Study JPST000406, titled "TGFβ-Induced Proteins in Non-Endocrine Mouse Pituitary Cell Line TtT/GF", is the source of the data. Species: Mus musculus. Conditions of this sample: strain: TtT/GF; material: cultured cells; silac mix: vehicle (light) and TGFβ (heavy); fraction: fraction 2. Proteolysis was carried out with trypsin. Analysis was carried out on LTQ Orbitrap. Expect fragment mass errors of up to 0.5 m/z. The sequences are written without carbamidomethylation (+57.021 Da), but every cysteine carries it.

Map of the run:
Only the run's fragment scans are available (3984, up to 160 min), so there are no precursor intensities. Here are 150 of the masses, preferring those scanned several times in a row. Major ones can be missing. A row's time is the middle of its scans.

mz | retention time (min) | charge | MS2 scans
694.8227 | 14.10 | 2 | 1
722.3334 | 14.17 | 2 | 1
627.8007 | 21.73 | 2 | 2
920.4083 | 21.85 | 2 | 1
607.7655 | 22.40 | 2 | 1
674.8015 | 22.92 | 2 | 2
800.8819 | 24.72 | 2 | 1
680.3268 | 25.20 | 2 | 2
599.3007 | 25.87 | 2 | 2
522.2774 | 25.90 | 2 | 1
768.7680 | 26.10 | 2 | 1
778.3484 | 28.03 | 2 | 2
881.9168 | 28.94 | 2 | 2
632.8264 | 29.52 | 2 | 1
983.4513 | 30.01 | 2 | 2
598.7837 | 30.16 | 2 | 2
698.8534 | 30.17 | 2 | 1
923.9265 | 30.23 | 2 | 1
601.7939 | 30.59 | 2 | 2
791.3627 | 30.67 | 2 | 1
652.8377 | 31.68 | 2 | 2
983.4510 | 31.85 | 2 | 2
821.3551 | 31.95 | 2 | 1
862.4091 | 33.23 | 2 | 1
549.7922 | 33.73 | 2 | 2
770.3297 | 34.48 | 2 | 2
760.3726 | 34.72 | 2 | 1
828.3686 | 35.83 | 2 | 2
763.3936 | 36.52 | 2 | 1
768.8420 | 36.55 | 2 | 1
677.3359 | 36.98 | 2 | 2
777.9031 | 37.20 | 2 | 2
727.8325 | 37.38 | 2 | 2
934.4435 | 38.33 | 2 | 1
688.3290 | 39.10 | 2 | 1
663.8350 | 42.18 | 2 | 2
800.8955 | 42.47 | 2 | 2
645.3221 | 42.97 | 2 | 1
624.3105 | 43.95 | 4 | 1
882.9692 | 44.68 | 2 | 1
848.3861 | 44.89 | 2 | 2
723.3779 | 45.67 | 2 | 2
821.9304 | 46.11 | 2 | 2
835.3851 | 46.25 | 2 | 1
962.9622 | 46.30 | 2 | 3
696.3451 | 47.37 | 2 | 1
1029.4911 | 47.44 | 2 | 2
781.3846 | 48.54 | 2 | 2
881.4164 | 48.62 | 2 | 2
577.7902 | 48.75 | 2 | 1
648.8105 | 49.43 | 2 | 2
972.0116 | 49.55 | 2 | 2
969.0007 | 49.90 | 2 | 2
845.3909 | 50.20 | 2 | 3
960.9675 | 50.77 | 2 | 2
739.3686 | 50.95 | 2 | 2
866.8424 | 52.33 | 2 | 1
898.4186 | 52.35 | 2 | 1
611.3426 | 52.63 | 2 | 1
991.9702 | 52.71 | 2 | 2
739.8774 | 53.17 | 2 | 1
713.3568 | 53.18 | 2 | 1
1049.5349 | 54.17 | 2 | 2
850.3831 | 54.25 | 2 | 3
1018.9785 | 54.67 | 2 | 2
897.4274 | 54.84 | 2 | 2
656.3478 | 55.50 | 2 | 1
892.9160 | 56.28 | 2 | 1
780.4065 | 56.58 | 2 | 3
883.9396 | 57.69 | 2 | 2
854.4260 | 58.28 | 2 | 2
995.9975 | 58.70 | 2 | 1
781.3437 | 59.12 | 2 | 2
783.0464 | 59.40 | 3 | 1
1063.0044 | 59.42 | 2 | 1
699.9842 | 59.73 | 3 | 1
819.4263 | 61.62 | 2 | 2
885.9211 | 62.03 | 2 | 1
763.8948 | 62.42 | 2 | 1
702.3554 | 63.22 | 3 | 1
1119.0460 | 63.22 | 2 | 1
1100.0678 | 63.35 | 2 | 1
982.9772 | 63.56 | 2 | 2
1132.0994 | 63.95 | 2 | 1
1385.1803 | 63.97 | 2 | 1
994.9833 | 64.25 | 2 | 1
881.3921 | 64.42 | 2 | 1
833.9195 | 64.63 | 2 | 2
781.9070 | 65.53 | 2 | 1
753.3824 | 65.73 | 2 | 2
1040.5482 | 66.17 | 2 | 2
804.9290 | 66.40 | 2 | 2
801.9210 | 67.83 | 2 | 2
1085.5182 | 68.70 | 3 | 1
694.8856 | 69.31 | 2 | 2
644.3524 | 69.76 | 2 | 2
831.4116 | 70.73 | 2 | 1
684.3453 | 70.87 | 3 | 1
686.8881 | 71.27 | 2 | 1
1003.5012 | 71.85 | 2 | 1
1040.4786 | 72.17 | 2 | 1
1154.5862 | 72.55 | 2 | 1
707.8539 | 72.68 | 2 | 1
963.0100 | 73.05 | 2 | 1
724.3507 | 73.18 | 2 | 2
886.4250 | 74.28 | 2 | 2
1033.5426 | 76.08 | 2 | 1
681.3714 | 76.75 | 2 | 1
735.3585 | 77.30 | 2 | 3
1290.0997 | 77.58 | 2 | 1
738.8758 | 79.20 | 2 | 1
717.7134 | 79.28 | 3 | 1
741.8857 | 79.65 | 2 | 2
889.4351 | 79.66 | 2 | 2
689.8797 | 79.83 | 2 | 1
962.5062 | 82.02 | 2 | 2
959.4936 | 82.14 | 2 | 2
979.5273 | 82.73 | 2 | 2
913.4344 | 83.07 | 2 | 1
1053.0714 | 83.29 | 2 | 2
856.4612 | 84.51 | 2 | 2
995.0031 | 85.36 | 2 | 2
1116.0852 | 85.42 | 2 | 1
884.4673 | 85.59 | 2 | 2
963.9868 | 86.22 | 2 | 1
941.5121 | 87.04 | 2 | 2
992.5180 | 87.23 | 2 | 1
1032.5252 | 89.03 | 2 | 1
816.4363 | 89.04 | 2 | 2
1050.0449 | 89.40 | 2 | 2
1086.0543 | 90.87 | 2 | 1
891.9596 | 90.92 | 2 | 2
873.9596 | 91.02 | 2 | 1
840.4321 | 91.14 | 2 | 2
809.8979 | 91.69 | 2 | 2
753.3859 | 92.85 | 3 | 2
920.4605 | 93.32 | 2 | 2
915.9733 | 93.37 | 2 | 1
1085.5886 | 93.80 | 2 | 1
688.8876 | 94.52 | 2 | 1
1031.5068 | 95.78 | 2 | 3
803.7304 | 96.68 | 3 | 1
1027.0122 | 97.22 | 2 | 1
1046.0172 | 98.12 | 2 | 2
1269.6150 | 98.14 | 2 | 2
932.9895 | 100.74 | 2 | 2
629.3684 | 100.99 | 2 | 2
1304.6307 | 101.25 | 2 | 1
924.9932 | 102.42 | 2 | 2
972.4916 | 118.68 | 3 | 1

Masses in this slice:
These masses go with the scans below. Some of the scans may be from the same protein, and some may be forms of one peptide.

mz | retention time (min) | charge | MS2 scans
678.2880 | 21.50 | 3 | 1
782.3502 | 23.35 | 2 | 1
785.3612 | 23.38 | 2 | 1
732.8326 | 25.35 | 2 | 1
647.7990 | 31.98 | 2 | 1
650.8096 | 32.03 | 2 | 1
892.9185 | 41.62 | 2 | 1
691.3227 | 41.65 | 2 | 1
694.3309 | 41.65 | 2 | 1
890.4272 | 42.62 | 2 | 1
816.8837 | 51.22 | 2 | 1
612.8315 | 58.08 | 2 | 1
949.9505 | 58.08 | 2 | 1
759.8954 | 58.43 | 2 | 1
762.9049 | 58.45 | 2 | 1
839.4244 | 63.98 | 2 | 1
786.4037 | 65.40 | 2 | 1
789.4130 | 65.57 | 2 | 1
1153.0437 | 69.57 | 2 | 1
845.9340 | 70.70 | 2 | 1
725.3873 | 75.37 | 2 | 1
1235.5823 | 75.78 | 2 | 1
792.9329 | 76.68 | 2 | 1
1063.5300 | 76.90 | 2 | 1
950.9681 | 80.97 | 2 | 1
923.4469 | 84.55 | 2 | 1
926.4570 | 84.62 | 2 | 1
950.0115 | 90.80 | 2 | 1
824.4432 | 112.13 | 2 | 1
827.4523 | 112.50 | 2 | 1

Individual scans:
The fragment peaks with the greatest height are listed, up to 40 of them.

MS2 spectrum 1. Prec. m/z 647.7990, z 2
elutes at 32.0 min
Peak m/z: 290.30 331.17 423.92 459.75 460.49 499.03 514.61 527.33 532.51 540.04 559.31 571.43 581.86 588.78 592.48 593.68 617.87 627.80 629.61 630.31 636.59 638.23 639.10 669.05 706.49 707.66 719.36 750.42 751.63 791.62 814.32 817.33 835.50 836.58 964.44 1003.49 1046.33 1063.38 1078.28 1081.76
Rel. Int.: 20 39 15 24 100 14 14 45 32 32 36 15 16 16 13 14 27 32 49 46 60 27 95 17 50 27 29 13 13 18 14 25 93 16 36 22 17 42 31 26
Annotation:
331.17 b3 or y3
460.49 y4
540.04 y9++
559.31 y5
639.10 prec-H2O++
706.49 y6
707.66 y6 M+1
719.36 b6-NH3
817.33 b7-H2O or y7-H2O
835.50 y7
836.58 y7 M+1
964.44 y8 or b8
1046.33 b9-NH3
1063.38 b9
1078.28 y9
Candidate: SENEEFVEVGR
Posterior probability: 0.99
From: cAMP-dependent protein kinase type I-alpha regulatory subunit (Prkar1a, Q9DBC7)

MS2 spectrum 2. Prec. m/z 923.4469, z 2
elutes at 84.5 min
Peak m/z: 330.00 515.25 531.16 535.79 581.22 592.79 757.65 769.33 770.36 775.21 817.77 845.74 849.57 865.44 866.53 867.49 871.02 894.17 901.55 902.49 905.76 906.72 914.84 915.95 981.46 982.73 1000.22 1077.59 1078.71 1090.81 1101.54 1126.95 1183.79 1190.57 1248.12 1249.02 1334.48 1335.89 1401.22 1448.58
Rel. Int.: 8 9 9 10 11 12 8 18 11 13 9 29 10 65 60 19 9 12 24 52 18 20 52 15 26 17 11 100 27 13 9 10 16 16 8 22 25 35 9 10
Annotation:
769.33 b8
770.36 b8 M+1
865.44 y7
914.84 prec-H2O++
981.46 b10
1077.59 y9
1190.57 y10
1334.48 y12
Candidate: LPGMIGSLPDPFGEEMR
Posterior probability: 0.90
From: Acid ceramidase (Asah1, Q9WV54)

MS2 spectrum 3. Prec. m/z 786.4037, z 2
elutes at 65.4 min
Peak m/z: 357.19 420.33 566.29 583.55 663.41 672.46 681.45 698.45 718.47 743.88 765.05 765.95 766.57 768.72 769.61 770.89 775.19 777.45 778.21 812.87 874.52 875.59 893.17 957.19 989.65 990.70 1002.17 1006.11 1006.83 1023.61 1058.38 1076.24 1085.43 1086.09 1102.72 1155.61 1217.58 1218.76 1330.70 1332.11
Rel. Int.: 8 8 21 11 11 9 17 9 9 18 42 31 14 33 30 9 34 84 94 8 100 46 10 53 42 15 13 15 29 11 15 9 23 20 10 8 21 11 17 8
Annotation:
420.33 y3
566.29 b5-NH3
583.55 b5
681.45 b6-NH3
698.45 b6
874.52 y7
875.59 y7 M+1
989.65 y8
990.70 y8 M+1
1023.61 b9
1102.72 y9
1217.58 y10
1218.76 y10 M+1
1330.70 y11
Candidate: QLLDLDPEVECLK
Posterior probability: 0.99
From: Golgi phosphoprotein 3 (Golph3, Q9CRA5)

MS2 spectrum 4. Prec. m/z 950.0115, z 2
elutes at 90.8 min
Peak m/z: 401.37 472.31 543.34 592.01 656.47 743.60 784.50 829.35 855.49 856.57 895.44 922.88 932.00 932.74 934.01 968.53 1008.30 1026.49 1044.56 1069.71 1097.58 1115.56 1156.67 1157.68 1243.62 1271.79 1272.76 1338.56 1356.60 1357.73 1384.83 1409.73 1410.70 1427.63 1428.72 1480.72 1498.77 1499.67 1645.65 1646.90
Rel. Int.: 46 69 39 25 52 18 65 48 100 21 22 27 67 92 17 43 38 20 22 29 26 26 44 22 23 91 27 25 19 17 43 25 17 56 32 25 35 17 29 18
Annotation:
401.37 y3
472.31 y4
543.34 y5
656.47 y6
784.50 y7
829.35 y16++
855.49 y8
856.57 y8 M+1
968.53 y9
1026.49 b10-H2O
1044.56 b10
1069.71 y10
1097.58 b11-H2O
1115.56 b11
1156.67 y11
1157.68 y11 M+1
1243.62 b12
1271.79 y12
1272.76 y12 M+1
1356.60 b13
1357.73 b13 M+1
1384.83 y13
1409.73 b14-H2O
1427.63 b14
1428.72 b14 M+1
1480.72 b15-H2O
1498.77 b15
1499.67 b15 M+1
Candidate: ELQGSLDSTLAQLAAFTK[Label:13C(6)]
Posterior probability: 0.99
From: Golgb1 protein (Golgb1, B2RWW2)

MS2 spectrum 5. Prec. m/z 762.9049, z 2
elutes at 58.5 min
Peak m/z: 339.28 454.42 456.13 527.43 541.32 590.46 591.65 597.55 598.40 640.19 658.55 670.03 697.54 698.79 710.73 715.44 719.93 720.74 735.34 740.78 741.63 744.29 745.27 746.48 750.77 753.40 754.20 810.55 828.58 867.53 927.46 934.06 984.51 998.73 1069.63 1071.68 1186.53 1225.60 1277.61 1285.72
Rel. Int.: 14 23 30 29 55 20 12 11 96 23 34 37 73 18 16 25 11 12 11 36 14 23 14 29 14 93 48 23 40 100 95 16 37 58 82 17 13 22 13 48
Annotation:
339.28 y3 or b4-H2O
454.42 y4
456.13 b5
527.43 b6
541.32 y5
598.40 y6
640.19 b7-H2O
658.55 b7
670.03 y14++
697.54 y7
715.44 b8
810.55 y8
828.58 b9
867.53 y9
927.46 b10
984.51 b11
998.73 y10
1069.63 y11
1071.68 b12
1186.53 b13
1225.60 y13
1285.72 b14
Candidate: ADIGVAMGIVGSDVSK[Label:13C(6)]
Posterior probability: 0.99
From: Sodium/potassium-transporting ATPase subunit alpha-1 (Atp1a1, Q8VDN2)

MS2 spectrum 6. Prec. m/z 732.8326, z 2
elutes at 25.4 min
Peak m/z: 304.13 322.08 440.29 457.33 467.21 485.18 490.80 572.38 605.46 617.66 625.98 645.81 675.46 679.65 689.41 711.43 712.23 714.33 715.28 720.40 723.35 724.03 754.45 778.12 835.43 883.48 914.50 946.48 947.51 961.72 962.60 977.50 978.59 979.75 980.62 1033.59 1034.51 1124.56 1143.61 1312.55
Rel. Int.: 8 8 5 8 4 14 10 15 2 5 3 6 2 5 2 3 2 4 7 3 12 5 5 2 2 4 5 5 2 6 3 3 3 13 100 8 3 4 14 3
Annotation:
304.13 b3-H2O
322.08 b3
457.33 a4
467.21 b4-H2O
485.18 b4
490.80 y9++
572.38 y10++
645.81 y11++
689.41 y12++
711.43 b6
723.35 prec-H2O++
754.45 y7
980.62 y9
1143.61 y10
1312.55 b12
Candidate: SSFYPEGDQETAK[Label:13C(6)]
Posterior probability: 0.99
From: Bcl-2-associated transcription factor 1 (Bclaf1, Q8K019)

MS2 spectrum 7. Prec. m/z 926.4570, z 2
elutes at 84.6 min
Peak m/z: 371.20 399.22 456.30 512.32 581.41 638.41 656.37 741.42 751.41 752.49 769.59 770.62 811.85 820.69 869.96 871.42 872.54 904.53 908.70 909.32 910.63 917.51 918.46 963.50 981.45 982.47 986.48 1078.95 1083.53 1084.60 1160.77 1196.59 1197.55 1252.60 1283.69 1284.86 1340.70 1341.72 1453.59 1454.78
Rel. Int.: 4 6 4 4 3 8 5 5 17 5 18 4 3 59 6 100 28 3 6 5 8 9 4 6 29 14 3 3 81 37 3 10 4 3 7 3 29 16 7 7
Against scan 2, this peptide measures about 6.02 Da heavier. Recurring here: that scan's b8 and b10. Moved by the same mass: scan 2's y7 to 871.42, y9 to 1083.53, y10 to 1196.59, y12 to 1340.70.
Annotation:
371.20 a4
399.22 b4
512.32 b5
638.41 b7-H2O
656.37 b7
741.42 a8
751.41 b8-H2O
752.49 b8-H2O M+1
769.59 b8
770.62 b8 M+1
869.96 y16++
871.42 y7
872.54 y7 M+1
917.51 prec-H2O++
963.50 b10-H2O
981.45 b10
982.47 b10 M+1
986.48 y8
1083.53 y9
1084.60 y9 M+1
1196.59 y10
1197.55 y10 M+1
1283.69 y11
1284.86 y11 M+1
1340.70 y12
1341.72 y12 M+1
1453.59 y13
1454.78 y13 M+1
Candidate: LPGMIGSLPDPFGEEMR[Label:13C(6)]
Posterior probability: 0.99
From: Acid ceramidase (Asah1, Q9WV54)

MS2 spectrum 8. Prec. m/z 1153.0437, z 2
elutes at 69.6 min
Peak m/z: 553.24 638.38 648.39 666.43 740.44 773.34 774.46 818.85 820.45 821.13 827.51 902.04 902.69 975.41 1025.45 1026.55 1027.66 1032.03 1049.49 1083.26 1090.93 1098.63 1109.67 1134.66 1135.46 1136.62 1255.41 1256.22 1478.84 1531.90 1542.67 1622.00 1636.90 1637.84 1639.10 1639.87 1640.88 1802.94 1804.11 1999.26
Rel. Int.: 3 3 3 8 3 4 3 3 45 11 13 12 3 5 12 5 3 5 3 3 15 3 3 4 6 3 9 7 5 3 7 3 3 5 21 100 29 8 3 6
Annotation:
638.38 a5
648.39 b5-H2O
666.43 b5
740.44 y7
820.45 y16++
827.51 y8
902.04 y17++
1032.03 y19++
1098.63 y11
1478.84 b13
1542.67 y15
1639.87 y16
1640.88 y16 M+1
1802.94 y17
1804.11 y17 M+1
Candidate: ELLFYPPSMEATVSGESCPGK[Label:13C(6)]
Posterior probability: 0.99
From: BOS complex subunit NOMO1 (Nomo1, Q6GQT9)

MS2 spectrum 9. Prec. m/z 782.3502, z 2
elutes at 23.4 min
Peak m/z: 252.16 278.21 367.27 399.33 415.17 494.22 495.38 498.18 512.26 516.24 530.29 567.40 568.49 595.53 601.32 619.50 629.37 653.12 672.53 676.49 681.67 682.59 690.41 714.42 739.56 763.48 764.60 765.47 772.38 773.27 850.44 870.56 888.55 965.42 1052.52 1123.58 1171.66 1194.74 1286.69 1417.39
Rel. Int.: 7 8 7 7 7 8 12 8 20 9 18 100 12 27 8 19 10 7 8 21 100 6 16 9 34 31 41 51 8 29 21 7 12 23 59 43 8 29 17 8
Annotation:
278.21 y2
495.38 b6-NH3
512.26 b6
601.32 y5-H2O
619.50 y5
653.12 y13-H2O++
676.49 y6
690.41 y14++
714.42 b8
763.48 y7
773.27 prec-H2O++
850.44 y8
870.56 b10-H2O
888.55 b10
965.42 y9
1052.52 y10
1123.58 y11
1171.66 b13
1194.74 y12
1286.69 b14
Candidate: ALGQAASDSSGPEDMK
Posterior probability: 0.99
From: BOS complex subunit NOMO1 (Nomo1, Q6GQT9)

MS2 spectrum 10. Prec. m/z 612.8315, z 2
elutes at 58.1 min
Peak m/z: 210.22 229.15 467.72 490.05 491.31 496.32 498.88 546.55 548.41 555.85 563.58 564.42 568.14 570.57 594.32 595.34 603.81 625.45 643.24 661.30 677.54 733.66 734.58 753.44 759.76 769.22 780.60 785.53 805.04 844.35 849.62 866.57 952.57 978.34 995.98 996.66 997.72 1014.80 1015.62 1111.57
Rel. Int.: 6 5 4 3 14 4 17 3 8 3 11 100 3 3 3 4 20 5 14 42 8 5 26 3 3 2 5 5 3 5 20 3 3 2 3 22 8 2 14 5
Annotation:
210.22 y2
229.15 b2
491.31 b4
498.88 y10++
546.55 y6-H2O
548.41 b5
564.42 y6
603.81 prec-H2O++
661.30 b6
677.54 y7
734.58 y8
849.62 y9
996.66 y10
997.72 y10 M+1
1015.62 b10
1111.57 y11
Candidate: LDFDGLPSGIGK[Label:13C(6)]
Posterior probability: 0.99
From: Protein flightless-1 homolog (Flii, Q9JJ28)

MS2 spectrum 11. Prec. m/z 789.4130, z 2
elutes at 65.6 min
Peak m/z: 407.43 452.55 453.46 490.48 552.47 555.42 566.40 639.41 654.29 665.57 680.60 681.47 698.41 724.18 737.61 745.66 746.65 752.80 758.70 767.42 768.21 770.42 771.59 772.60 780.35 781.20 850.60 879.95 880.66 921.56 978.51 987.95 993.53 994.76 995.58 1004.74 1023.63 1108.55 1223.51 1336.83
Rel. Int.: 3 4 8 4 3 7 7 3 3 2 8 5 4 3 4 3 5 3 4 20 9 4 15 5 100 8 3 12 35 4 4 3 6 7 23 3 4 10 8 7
Relative to scan 3, the neutral mass is about 6.02 Da heavier. Shared peaks include that scan's b6 and b9. Shifted by that mass: scan 3's y7 to 880.66, y8 to 995.58, y9 to 1108.55, y10 to 1223.51, y11 to 1336.83.
Annotation:
453.46 b4-NH3
566.40 b5-NH3
654.29 y5
680.60 b6-H2O
698.41 b6
767.42 a7
780.35 prec-H2O++
880.66 y7
978.51 y8-NH3
995.58 y8
1023.63 b9
1108.55 y9
1223.51 y10
1336.83 y11
Candidate: QLLDLDPEVECLK[Label:13C(6)]
Posterior probability: 0.99
From: Golgi phosphoprotein 3 (Golph3, Q9CRA5)

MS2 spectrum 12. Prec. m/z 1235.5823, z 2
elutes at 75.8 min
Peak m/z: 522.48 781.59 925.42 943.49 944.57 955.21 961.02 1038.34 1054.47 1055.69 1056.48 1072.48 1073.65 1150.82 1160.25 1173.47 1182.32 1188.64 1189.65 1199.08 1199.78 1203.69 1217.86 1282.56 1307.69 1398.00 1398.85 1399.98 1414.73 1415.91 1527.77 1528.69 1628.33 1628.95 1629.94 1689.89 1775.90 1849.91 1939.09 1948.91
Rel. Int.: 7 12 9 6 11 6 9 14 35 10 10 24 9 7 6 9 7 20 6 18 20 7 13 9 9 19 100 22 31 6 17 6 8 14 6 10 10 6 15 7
Annotation:
522.48 y4
781.59 y6
925.42 b8-H2O
943.49 b8
944.57 y7
961.02 y15-H2O++
1054.47 b9-H2O
1056.48 y8-NH3
1072.48 b9
1188.64 y9
1189.65 y9 M+1
1282.56 b11
1398.85 y11
1399.98 y11 M+1
1527.77 y12
1528.69 y12 M+1
1628.95 y13
1629.94 y13 M+1
1689.89 b14
1775.90 y14
1849.91 b15
1939.09 y15
1948.91 b16
Candidate: GFEVVYM[Oxidation]TEPIDEYCVQQLK[Label:13C(6)]
Posterior probability: 0.99
From: Heat shock protein HSP 90-beta (Hsp90ab1, P11499)

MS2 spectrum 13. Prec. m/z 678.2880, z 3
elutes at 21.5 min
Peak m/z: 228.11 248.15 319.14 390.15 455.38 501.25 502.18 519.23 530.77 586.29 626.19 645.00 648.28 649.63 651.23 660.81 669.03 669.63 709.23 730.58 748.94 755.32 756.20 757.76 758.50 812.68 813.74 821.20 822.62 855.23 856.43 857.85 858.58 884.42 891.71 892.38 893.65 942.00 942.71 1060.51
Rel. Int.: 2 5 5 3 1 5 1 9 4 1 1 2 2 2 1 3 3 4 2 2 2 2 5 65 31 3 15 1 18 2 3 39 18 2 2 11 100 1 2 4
Annotation:
248.15 b2
319.14 b3
390.15 b4
501.25 b5-H2O
502.18 b5-H2O M+1
519.23 b5
530.77 y10++
645.00 y12++
748.94 y14-H2O++
757.76 y14++
813.74 y15-H2O++ or y15-NH3++
822.62 y15++
857.85 y16++
893.65 y17++
1060.51 y10
Candidate: SCAAEPEVEPEAHEGDGDK[Label:13C(6)]
Posterior probability: 0.99
From: Hepatoma-derived growth factor (Hdgf, P51859)

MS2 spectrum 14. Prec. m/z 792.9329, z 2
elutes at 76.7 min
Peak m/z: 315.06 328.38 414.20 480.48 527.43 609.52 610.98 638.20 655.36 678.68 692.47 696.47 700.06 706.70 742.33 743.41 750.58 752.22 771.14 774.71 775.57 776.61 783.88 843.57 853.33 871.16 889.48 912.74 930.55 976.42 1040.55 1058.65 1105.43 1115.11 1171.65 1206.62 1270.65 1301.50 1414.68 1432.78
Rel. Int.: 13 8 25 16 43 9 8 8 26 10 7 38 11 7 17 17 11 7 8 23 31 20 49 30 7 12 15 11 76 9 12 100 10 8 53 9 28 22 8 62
Annotation:
315.06 b3
414.20 b4
480.48 y4
527.43 b5
609.52 y5
638.20 b6-NH3
655.36 b6
696.47 y6
700.06 y12++
742.33 b7
783.88 prec-H2O++
843.57 y7
889.48 b8
930.55 y8
976.42 b9
1040.55 y9-H2O
1058.65 y9
1105.43 b10
1171.65 y10
1206.62 b11
1270.65 y11
1414.68 b13-H2O
1432.78 b13
Candidate: DAQVLQSFSETLLK[Label:13C(6)]
Posterior probability: 0.99
From: Tubulin-specific chaperone D (Tbcd, Q8BYA0)

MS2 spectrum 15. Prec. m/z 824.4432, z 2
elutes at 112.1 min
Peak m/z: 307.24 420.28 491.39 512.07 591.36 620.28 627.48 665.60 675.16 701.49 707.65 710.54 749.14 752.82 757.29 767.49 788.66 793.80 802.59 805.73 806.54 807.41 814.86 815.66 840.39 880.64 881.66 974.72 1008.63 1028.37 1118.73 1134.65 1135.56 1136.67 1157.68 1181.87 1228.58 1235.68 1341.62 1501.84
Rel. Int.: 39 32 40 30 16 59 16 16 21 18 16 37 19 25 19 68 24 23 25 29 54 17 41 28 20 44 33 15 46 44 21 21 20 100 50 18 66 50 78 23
Annotation:
307.24 y2
420.28 y3
491.39 y4
512.07 b5
620.28 y5
675.16 y11++
701.49 y12-H2O++
710.54 y12++
767.49 y6
880.64 y7
1008.63 y8
1118.73 y9-H2O
1136.67 y9
1157.68 b10
1228.58 b11
1235.68 y10
1341.62 b12
1501.84 b13
Candidate: DIALVQQLFEALCK
Posterior probability: 0.99
From: Proteasome adapter and scaffold protein ECM29 (Ecpas, Q6PDI5)

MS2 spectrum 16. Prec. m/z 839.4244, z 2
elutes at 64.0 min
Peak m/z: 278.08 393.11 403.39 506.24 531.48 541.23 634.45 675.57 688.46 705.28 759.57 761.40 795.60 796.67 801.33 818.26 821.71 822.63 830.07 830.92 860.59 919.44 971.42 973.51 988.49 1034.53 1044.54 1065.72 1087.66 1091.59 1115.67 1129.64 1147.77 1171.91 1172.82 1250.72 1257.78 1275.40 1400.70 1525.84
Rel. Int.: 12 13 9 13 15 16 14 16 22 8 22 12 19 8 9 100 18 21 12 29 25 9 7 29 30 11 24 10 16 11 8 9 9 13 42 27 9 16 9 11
Annotation:
278.08 b2
393.11 b3
403.39 y3
506.24 b4
531.48 y4
634.45 b6 or y12-H2O++
705.28 b7
801.33 b8-NH3
818.26 b8
860.59 y7
973.51 y8
1034.53 b10
1044.54 y9
1115.67 y10
1129.64 b11-H2O
1147.77 b11
1172.82 y11
1275.40 b12
1400.70 y13
1525.84 b14
Candidate: NYDIGAALDTIQYSK[Label:13C(6)]
Posterior probability: 0.98
From: Sequestosome-1 (Sqstm1, Q64337)

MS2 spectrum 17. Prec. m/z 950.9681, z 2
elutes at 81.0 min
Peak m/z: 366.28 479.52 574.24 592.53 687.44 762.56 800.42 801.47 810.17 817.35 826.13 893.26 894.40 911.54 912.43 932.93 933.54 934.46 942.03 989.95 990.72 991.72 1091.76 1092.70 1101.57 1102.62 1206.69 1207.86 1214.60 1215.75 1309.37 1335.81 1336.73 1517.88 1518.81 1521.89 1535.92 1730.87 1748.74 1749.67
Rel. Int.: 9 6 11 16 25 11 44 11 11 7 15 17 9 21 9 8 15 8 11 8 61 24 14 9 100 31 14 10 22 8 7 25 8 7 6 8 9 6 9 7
Annotation:
366.28 y4
479.52 y5
592.53 y6
687.44 y7-H2O
762.56 y8
810.17 b7
826.13 y16++
893.26 b8-H2O
894.40 b8-H2O M+1
911.54 b8
912.43 b8 M+1
942.03 prec-H2O++
990.72 y10
991.72 y10 M+1
1091.76 y11
1092.70 y11 M+1
1206.69 y12
1207.86 y12 M+1
1309.37 b12
1335.81 y13
1336.73 y13 M+1
1517.88 b14-H2O
1518.81 b14-H2O M+1
1521.89 y15
1535.92 b14
1730.87 b17-H2O
1748.74 b17
1749.67 b17 M+1
Candidate: SYEGEEDTPMGLLLGGVK[Label:13C(6)]
Posterior probability: 0.99
From: Ubiquitin carboxyl-terminal hydrolase 47 (Usp47, Q8BY87)

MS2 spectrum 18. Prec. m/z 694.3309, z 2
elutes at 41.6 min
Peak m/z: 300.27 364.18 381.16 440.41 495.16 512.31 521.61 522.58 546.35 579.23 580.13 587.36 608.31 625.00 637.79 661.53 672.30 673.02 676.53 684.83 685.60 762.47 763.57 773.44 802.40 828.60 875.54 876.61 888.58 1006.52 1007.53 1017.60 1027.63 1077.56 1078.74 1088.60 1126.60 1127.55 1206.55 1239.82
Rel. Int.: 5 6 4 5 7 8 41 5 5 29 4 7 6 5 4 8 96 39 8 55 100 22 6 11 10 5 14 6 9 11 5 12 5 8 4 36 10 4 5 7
Annotation:
300.27 b2
440.41 y4
637.79 y11++
672.30 b6
685.60 prec-H2O++
773.44 y7
888.58 y8
1017.60 y9
1088.60 y10
Candidate: LWAEDGEFTSAR[Label:13C(6)]
Posterior probability: 0.99
From: PALM2-AKAP2 fusion protein (Pakap, O54931)

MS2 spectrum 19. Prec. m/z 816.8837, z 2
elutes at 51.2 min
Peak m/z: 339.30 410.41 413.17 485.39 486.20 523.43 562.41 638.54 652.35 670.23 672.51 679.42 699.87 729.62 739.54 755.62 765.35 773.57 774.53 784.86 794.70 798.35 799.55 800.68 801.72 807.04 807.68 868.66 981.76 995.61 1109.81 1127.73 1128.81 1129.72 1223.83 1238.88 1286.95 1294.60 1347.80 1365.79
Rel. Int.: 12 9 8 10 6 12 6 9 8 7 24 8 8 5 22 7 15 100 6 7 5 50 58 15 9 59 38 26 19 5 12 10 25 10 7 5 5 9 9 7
Annotation:
339.30 y3
410.41 y4
523.43 y5
638.54 y6
652.35 b5
699.87 y12++
739.54 y7
765.35 b6
807.68 prec-H2O++
868.66 y8
981.76 y9
995.61 b8
1109.81 y10
1223.83 b10
1238.88 y11
1294.60 b11
1347.80 b12-H2O
1365.79 b12
Candidate: FSCEQLETDLAASR[Label:13C(6)]
Posterior probability: 0.99
From: Golgb1 protein (Golgb1, B2RWW2)

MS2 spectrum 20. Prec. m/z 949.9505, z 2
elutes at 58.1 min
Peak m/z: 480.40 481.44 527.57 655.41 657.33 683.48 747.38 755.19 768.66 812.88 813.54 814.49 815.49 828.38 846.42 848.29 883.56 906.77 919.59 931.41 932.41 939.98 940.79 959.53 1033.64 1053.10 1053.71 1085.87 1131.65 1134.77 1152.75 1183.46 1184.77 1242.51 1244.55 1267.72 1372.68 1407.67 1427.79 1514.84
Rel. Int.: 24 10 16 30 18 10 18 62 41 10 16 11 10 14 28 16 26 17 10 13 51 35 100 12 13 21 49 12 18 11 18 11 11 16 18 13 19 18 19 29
Annotation:
527.57 y9++ or y4
655.41 y5
747.38 b7
768.66 y6
813.54 y14-H2O++
828.38 b8-H2O
846.42 b8
883.56 y7
906.77 y16++
959.53 b9
1053.71 y9
1131.65 b11
1134.77 y10-H2O
1152.75 y10
1244.55 b12
1267.72 y11
1372.68 b13
1427.79 y12
1514.84 y13
Candidate: SPAESCDVLGDIQTCIK[Label:13C(6)]
Posterior probability: 0.99
From: Myb-binding protein 1A (Mybbp1a, Q7TPV4)

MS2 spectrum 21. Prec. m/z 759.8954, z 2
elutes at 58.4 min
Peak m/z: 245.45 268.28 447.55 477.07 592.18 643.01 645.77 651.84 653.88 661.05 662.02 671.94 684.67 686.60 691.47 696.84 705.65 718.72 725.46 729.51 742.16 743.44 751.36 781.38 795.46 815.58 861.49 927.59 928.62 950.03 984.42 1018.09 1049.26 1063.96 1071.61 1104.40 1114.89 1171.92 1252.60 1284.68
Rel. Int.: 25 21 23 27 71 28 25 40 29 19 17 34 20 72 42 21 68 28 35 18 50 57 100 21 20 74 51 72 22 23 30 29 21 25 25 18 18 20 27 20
Against scan 5, this peptide measures about 6.02 Da lighter. The peaks in common include scan 5's b10, b11 and b12. Moved by the same mass: that scan's y6 to 592.18, y7 to 691.47, y9 to 861.49.
Annotation:
592.18 y6
691.47 y7
751.36 prec-H2O++
861.49 y9
927.59 b10
928.62 b10 M+1
984.42 b11
1071.61 b12
Candidate: ADIGVAMGIVGSDVSK
Posterior probability: 0.90
From: Sodium/potassium-transporting ATPase subunit alpha-1 (Atp1a1, Q8VDN2)

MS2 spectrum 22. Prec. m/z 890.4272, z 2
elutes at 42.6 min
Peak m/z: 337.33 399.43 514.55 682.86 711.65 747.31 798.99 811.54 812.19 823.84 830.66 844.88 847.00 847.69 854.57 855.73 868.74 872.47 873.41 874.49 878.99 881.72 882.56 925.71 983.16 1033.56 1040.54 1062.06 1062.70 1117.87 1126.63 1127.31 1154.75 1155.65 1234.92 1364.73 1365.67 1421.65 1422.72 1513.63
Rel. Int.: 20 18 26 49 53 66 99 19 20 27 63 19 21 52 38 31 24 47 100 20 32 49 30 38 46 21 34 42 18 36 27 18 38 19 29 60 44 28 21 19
Annotation:
337.33 y3
682.86 y13++
711.65 y14++
747.31 y15++
811.54 y16++
854.57 y8
881.72 prec-H2O++
925.71 y9
1040.54 y10
1154.75 y11
1155.65 y11 M+1
1364.73 y13
1365.67 y13 M+1
1421.65 y14
1422.72 y14 M+1
1513.63 b16-NH3
Candidate: ASEAGPLNDAGMELSSPK[Label:13C(6)]
Posterior probability: 0.99
From: Golgb1 protein (Golgb1, B2RWW2)

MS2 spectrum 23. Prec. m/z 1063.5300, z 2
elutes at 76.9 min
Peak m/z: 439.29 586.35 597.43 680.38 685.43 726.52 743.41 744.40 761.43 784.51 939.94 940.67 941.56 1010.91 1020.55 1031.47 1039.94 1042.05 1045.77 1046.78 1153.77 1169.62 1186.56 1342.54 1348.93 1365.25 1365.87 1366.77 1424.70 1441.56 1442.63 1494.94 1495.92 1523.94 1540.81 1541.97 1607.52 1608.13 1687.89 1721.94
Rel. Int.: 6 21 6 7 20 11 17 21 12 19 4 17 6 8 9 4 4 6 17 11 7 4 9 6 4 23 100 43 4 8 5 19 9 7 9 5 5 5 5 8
Annotation:
439.29 y4
586.35 y5
685.43 y6
743.41 b7-H2O
744.40 b7-NH3
761.43 b7
784.51 y7
940.67 y9
941.56 y9 M+1
1153.77 y11
1169.62 b11-NH3
1186.56 b11
1365.87 y13
1366.77 y13 M+1
1424.70 b14-NH3
1494.94 y14
1495.92 y14 M+1
1523.94 b15-NH3
1540.81 b15
1541.97 b15 M+1
1687.89 b16
1721.94 y16
Candidate: GM[Oxidation]SLNLEPDNVGVVVFGNDK[Label:13C(6)]
Posterior probability: 0.99
From: ATP synthase F(1) complex subunit alpha, mitochondrial (Atp5f1a, Q03265)

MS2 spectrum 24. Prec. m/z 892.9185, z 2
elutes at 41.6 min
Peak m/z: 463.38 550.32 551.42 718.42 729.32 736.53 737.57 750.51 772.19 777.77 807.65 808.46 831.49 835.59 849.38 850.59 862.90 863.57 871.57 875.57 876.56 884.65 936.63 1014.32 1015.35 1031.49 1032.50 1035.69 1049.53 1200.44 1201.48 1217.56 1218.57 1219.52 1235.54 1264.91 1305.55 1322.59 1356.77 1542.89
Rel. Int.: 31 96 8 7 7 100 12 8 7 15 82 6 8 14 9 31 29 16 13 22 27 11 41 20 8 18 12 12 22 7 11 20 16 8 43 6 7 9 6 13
Annotation:
463.38 y4
550.32 y5
551.42 y5 M+1
718.42 y6-H2O
736.53 y6
737.57 y6 M+1
750.51 b6
772.19 y13++
831.49 b7-H2O
835.59 y7
849.38 b7
936.63 y8
1031.49 b9-H2O
1035.69 y9
1049.53 b9
1217.56 b10-H2O
1218.57 b10-H2O M+1
1235.54 b10
1264.91 y11
1305.55 b11-NH3
1322.59 b11
1542.89 y13
Candidate: NQYDNDVTVWSPQGR[Label:13C(6)]
Posterior probability: 0.99
From: Proteasome subunit alpha type-1 (Psma1, Q9R1P4)

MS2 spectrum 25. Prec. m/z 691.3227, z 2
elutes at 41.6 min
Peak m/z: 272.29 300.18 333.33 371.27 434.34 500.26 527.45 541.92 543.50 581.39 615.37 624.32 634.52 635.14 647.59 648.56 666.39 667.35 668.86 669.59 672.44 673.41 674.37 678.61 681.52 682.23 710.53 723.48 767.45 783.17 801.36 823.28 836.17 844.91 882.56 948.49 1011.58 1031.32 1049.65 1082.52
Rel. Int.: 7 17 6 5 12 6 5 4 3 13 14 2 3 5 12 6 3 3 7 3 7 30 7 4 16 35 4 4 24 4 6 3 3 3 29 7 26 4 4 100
Compared with scan 18, the neutral mass is about 6.02 Da lighter. Shared peaks include that scan's b2 and b6. Moved by the same mass: scan 18's y4 to 434.34, y7 to 767.45, y8 to 882.56, y9 to 1011.58, y10 to 1082.52.
Annotation:
272.29 a2
300.18 b2
333.33 y3
371.27 b3
434.34 y4
500.26 b4
541.92 y10++
581.39 y5
615.37 b5
672.44 b6
682.23 prec-H2O++
710.53 y6
767.45 y7
801.36 b7
882.56 y8
948.49 b8
1011.58 y9
1049.65 b9
1082.52 y10
Candidate: LWAEDGEFTSAR
Posterior probability: 0.99
From: PALM2-AKAP2 fusion protein (Pakap, O54931)

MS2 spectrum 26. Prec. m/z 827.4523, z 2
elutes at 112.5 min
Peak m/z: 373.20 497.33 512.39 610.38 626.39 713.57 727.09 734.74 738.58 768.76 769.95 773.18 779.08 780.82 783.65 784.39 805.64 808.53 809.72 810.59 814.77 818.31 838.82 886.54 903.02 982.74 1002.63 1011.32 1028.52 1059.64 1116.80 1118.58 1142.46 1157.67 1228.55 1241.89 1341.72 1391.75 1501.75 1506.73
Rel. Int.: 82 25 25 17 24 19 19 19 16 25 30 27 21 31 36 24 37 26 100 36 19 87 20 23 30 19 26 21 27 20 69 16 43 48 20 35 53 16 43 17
Compared with scan 15, this peptide measures about 6.02 Da heavier. Recurring here: scan 15's b5, b10, b11, b12 and b13. Moved by the same mass: scan 15's y4 to 497.33, y5 to 626.39, y6 to 773.18, y7 to 886.54, y9 to 1142.46.
Annotation:
497.33 y4
512.39 b5
626.39 y5
713.57 y12++
769.95 y13++
773.18 y6
818.31 prec-H2O++
886.54 y7
1028.52 b9
1142.46 y9
1157.67 b10
1228.55 b11
1241.89 y10
1341.72 b12
1501.75 b13
Candidate: DIALVQQLFEALCK[Label:13C(6)]
Posterior probability: 0.99
From: Proteasome adapter and scaffold protein ECM29 (Ecpas, Q6PDI5)

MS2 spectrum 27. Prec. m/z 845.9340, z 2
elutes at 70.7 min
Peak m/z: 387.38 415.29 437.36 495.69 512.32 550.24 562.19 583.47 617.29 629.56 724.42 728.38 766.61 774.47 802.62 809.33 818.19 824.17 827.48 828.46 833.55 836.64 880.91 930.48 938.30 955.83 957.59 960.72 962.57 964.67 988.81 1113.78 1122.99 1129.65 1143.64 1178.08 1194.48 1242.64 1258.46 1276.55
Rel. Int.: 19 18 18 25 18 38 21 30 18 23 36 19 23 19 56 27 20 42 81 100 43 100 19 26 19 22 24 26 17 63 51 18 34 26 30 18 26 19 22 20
Annotation:
415.29 y3
562.19 b5
833.55 b8
836.64 prec-H2O++
957.59 y9
962.57 b9
1129.65 y11
1242.64 y12
1276.55 b13
Candidate: EGYVLTAVEGTVGDFK[Label:13C(6)]
Posterior probability: 0.25
From: BOS complex subunit NOMO1 (Nomo1, Q6GQT9), if the peptide is right

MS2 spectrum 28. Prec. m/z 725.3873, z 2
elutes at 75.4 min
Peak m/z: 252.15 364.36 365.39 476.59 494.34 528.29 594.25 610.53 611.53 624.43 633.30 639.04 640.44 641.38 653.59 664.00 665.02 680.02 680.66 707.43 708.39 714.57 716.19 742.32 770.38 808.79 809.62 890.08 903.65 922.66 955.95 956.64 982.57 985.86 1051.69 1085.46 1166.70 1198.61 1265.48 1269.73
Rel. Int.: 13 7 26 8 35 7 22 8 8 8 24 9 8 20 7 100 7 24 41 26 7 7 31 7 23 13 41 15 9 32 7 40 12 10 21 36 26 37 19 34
Annotation:
252.15 y2
365.39 y3
476.59 y4-H2O
494.34 y4
528.29 b5
624.43 y10-H2O++ or b6-NH3
633.30 y10++
641.38 b6
680.66 y5
716.19 prec-H2O++
742.32 a7
770.38 b7
809.62 y6
922.66 y7
956.64 b8
1051.69 y8
1085.46 b9
1166.70 y9
1198.61 b10
1265.48 y10
1269.73 b11
Candidate: ALVDELEWEIAR[Label:13C(6)]
Posterior probability: 0.99
From: Protein canopy homolog 2 (Cnpy2, Q9QXT0)

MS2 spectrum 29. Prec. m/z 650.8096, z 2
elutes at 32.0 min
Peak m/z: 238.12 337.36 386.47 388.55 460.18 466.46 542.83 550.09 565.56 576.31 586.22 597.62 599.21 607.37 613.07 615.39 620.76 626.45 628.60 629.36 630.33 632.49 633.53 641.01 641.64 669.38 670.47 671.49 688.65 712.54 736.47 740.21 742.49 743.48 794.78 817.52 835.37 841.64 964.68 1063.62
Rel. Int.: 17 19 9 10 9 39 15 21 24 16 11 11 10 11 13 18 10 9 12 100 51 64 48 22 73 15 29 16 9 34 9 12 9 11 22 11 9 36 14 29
Compared with scan 1, the neutral mass is about 6.02 Da heavier. Recurring here: that scan's b9. Shifted by that mass, divided by the ion's charge: that scan's y4 to 466.46, y5 to 565.56, y6 to 712.54, y7 to 841.64, y9++ to 542.83.
Annotation:
337.36 y3
460.18 b4
466.46 y4
542.83 y9++
565.56 y5
607.37 y10++
641.64 prec-H2O++
712.54 y6
736.47 b6
817.52 b7-H2O
835.37 b7
841.64 y7
964.68 b8
1063.62 b9
Candidate: SENEEFVEVGR[Label:13C(6)]
Posterior probability: 0.99
From: cAMP-dependent protein kinase type I-alpha regulatory subunit (Prkar1a, Q9DBC7)

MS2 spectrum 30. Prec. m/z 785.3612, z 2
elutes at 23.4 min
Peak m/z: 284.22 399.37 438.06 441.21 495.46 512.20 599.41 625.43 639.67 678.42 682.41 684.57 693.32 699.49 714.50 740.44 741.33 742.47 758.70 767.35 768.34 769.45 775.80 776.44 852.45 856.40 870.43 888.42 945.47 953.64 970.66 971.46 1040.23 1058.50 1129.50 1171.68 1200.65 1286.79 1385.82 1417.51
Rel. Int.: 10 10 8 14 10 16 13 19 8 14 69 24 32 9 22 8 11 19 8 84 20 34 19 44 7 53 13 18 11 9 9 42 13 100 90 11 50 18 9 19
Against scan 9, this peptide measures about 6.02 Da heavier. The peaks in common include that scan's b6, b8, b10 and b13. Shifted by that mass: that scan's y2 to 284.22, y5 to 625.43, y6 to 682.41, y7 to 769.45, y8 to 856.40.
Annotation:
284.22 y2
399.37 y3
441.21 b5
512.20 b6
599.41 b7
625.43 y5
682.41 y6
684.57 y14-H2O++
693.32 y14++
714.50 b8
769.45 y7
776.44 prec-H2O++
856.40 y8
870.43 b10-H2O
888.42 b10
945.47 b11
971.46 y9
1058.50 y10
1129.50 y11
1171.68 b13
1200.65 y12
1385.82 y14
1417.51 b15
Candidate: ALGQAASDSSGPEDMK[Label:13C(6)]
Posterior probability: 0.99
From: BOS complex subunit NOMO1 (Nomo1, Q6GQT9)

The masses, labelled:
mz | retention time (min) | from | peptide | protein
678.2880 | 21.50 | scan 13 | SCAAEPEVEPEAHEGDGDK[Label:13C(6)] | Hdgf
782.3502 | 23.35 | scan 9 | ALGQAASDSSGPEDMK | Nomo1
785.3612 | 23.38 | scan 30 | ALGQAASDSSGPEDMK[Label:13C(6)] | Nomo1
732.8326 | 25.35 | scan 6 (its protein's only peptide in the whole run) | SSFYPEGDQETAK[Label:13C(6)] | Bclaf1 (rests on one peptide)
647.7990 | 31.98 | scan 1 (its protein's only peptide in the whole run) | SENEEFVEVGR | Prkar1a (rests on one peptide)
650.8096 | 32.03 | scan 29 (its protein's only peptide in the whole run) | SENEEFVEVGR[Label:13C(6)] | Prkar1a (rests on one peptide)
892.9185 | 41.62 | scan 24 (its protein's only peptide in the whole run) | NQYDNDVTVWSPQGR[Label:13C(6)] | Psma1 (rests on one peptide)
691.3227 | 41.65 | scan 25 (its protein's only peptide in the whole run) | LWAEDGEFTSAR | Pakap (rests on one peptide)
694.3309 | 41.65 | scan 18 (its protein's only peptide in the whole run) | LWAEDGEFTSAR[Label:13C(6)] | Pakap (rests on one peptide)
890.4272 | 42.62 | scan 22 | ASEAGPLNDAGMELSSPK[Label:13C(6)] | Golgb1
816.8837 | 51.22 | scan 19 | FSCEQLETDLAASR[Label:13C(6)] | Golgb1
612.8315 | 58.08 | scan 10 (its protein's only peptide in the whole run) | LDFDGLPSGIGK[Label:13C(6)] | Flii (rests on one peptide)
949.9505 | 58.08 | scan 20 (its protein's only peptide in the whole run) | SPAESCDVLGDIQTCIK[Label:13C(6)] | Mybbp1a (rests on one peptide)
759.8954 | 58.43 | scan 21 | ADIGVAMGIVGSDVSK | Atp1a1
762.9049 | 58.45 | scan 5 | ADIGVAMGIVGSDVSK[Label:13C(6)] | Atp1a1
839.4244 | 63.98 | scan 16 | NYDIGAALDTIQYSK[Label:13C(6)] | Sqstm1
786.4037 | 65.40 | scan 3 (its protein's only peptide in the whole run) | QLLDLDPEVECLK | Golph3 (rests on one peptide)
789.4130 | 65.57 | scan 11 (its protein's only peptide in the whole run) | QLLDLDPEVECLK[Label:13C(6)] | Golph3 (rests on one peptide)
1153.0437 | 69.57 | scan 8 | ELLFYPPSMEATVSGESCPGK[Label:13C(6)] | Nomo1
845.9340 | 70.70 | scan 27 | EGYVLTAVEGTVGDFK[Label:13C(6)] (only a guess) | Nomo1, if the peptide is right
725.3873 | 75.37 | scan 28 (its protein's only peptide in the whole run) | ALVDELEWEIAR[Label:13C(6)] | Cnpy2 (rests on one peptide)
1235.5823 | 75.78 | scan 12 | GFEVVYM[Oxidation]TEPIDEYCVQQLK[Label:13C(6)] | Hsp90ab1
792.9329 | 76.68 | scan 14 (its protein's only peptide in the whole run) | DAQVLQSFSETLLK[Label:13C(6)] | Tbcd (rests on one peptide)
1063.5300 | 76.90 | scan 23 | GM[Oxidation]SLNLEPDNVGVVVFGNDK[Label:13C(6)] | Atp5f1a
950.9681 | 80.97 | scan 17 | SYEGEEDTPMGLLLGGVK[Label:13C(6)] | Usp47
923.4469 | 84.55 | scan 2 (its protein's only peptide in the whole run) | LPGMIGSLPDPFGEEMR | Asah1 (rests on one peptide)
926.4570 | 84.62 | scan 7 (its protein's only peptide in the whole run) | LPGMIGSLPDPFGEEMR[Label:13C(6)] | Asah1 (rests on one peptide)
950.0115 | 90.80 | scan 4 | ELQGSLDSTLAQLAAFTK[Label:13C(6)] | Golgb1
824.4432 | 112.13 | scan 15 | DIALVQQLFEALCK | Ecpas
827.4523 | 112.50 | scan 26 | DIALVQQLFEALCK[Label:13C(6)] | Ecpas

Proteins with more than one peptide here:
- Scans 4, 19 and 22: 3 peptides of Golgb1 protein (Golgb1, B2RWW2). These scans cover residues 649-666, 2163-2180 and 2342-2355 of its 3238 residues.
- Scans 8, 9 and 30: 2 peptides of BOS complex subunit NOMO1 (Nomo1, Q6GQT9). These scans cover residues 763-783 and 1188-1203 of its 1214 residues. Scan 27 may belong here too.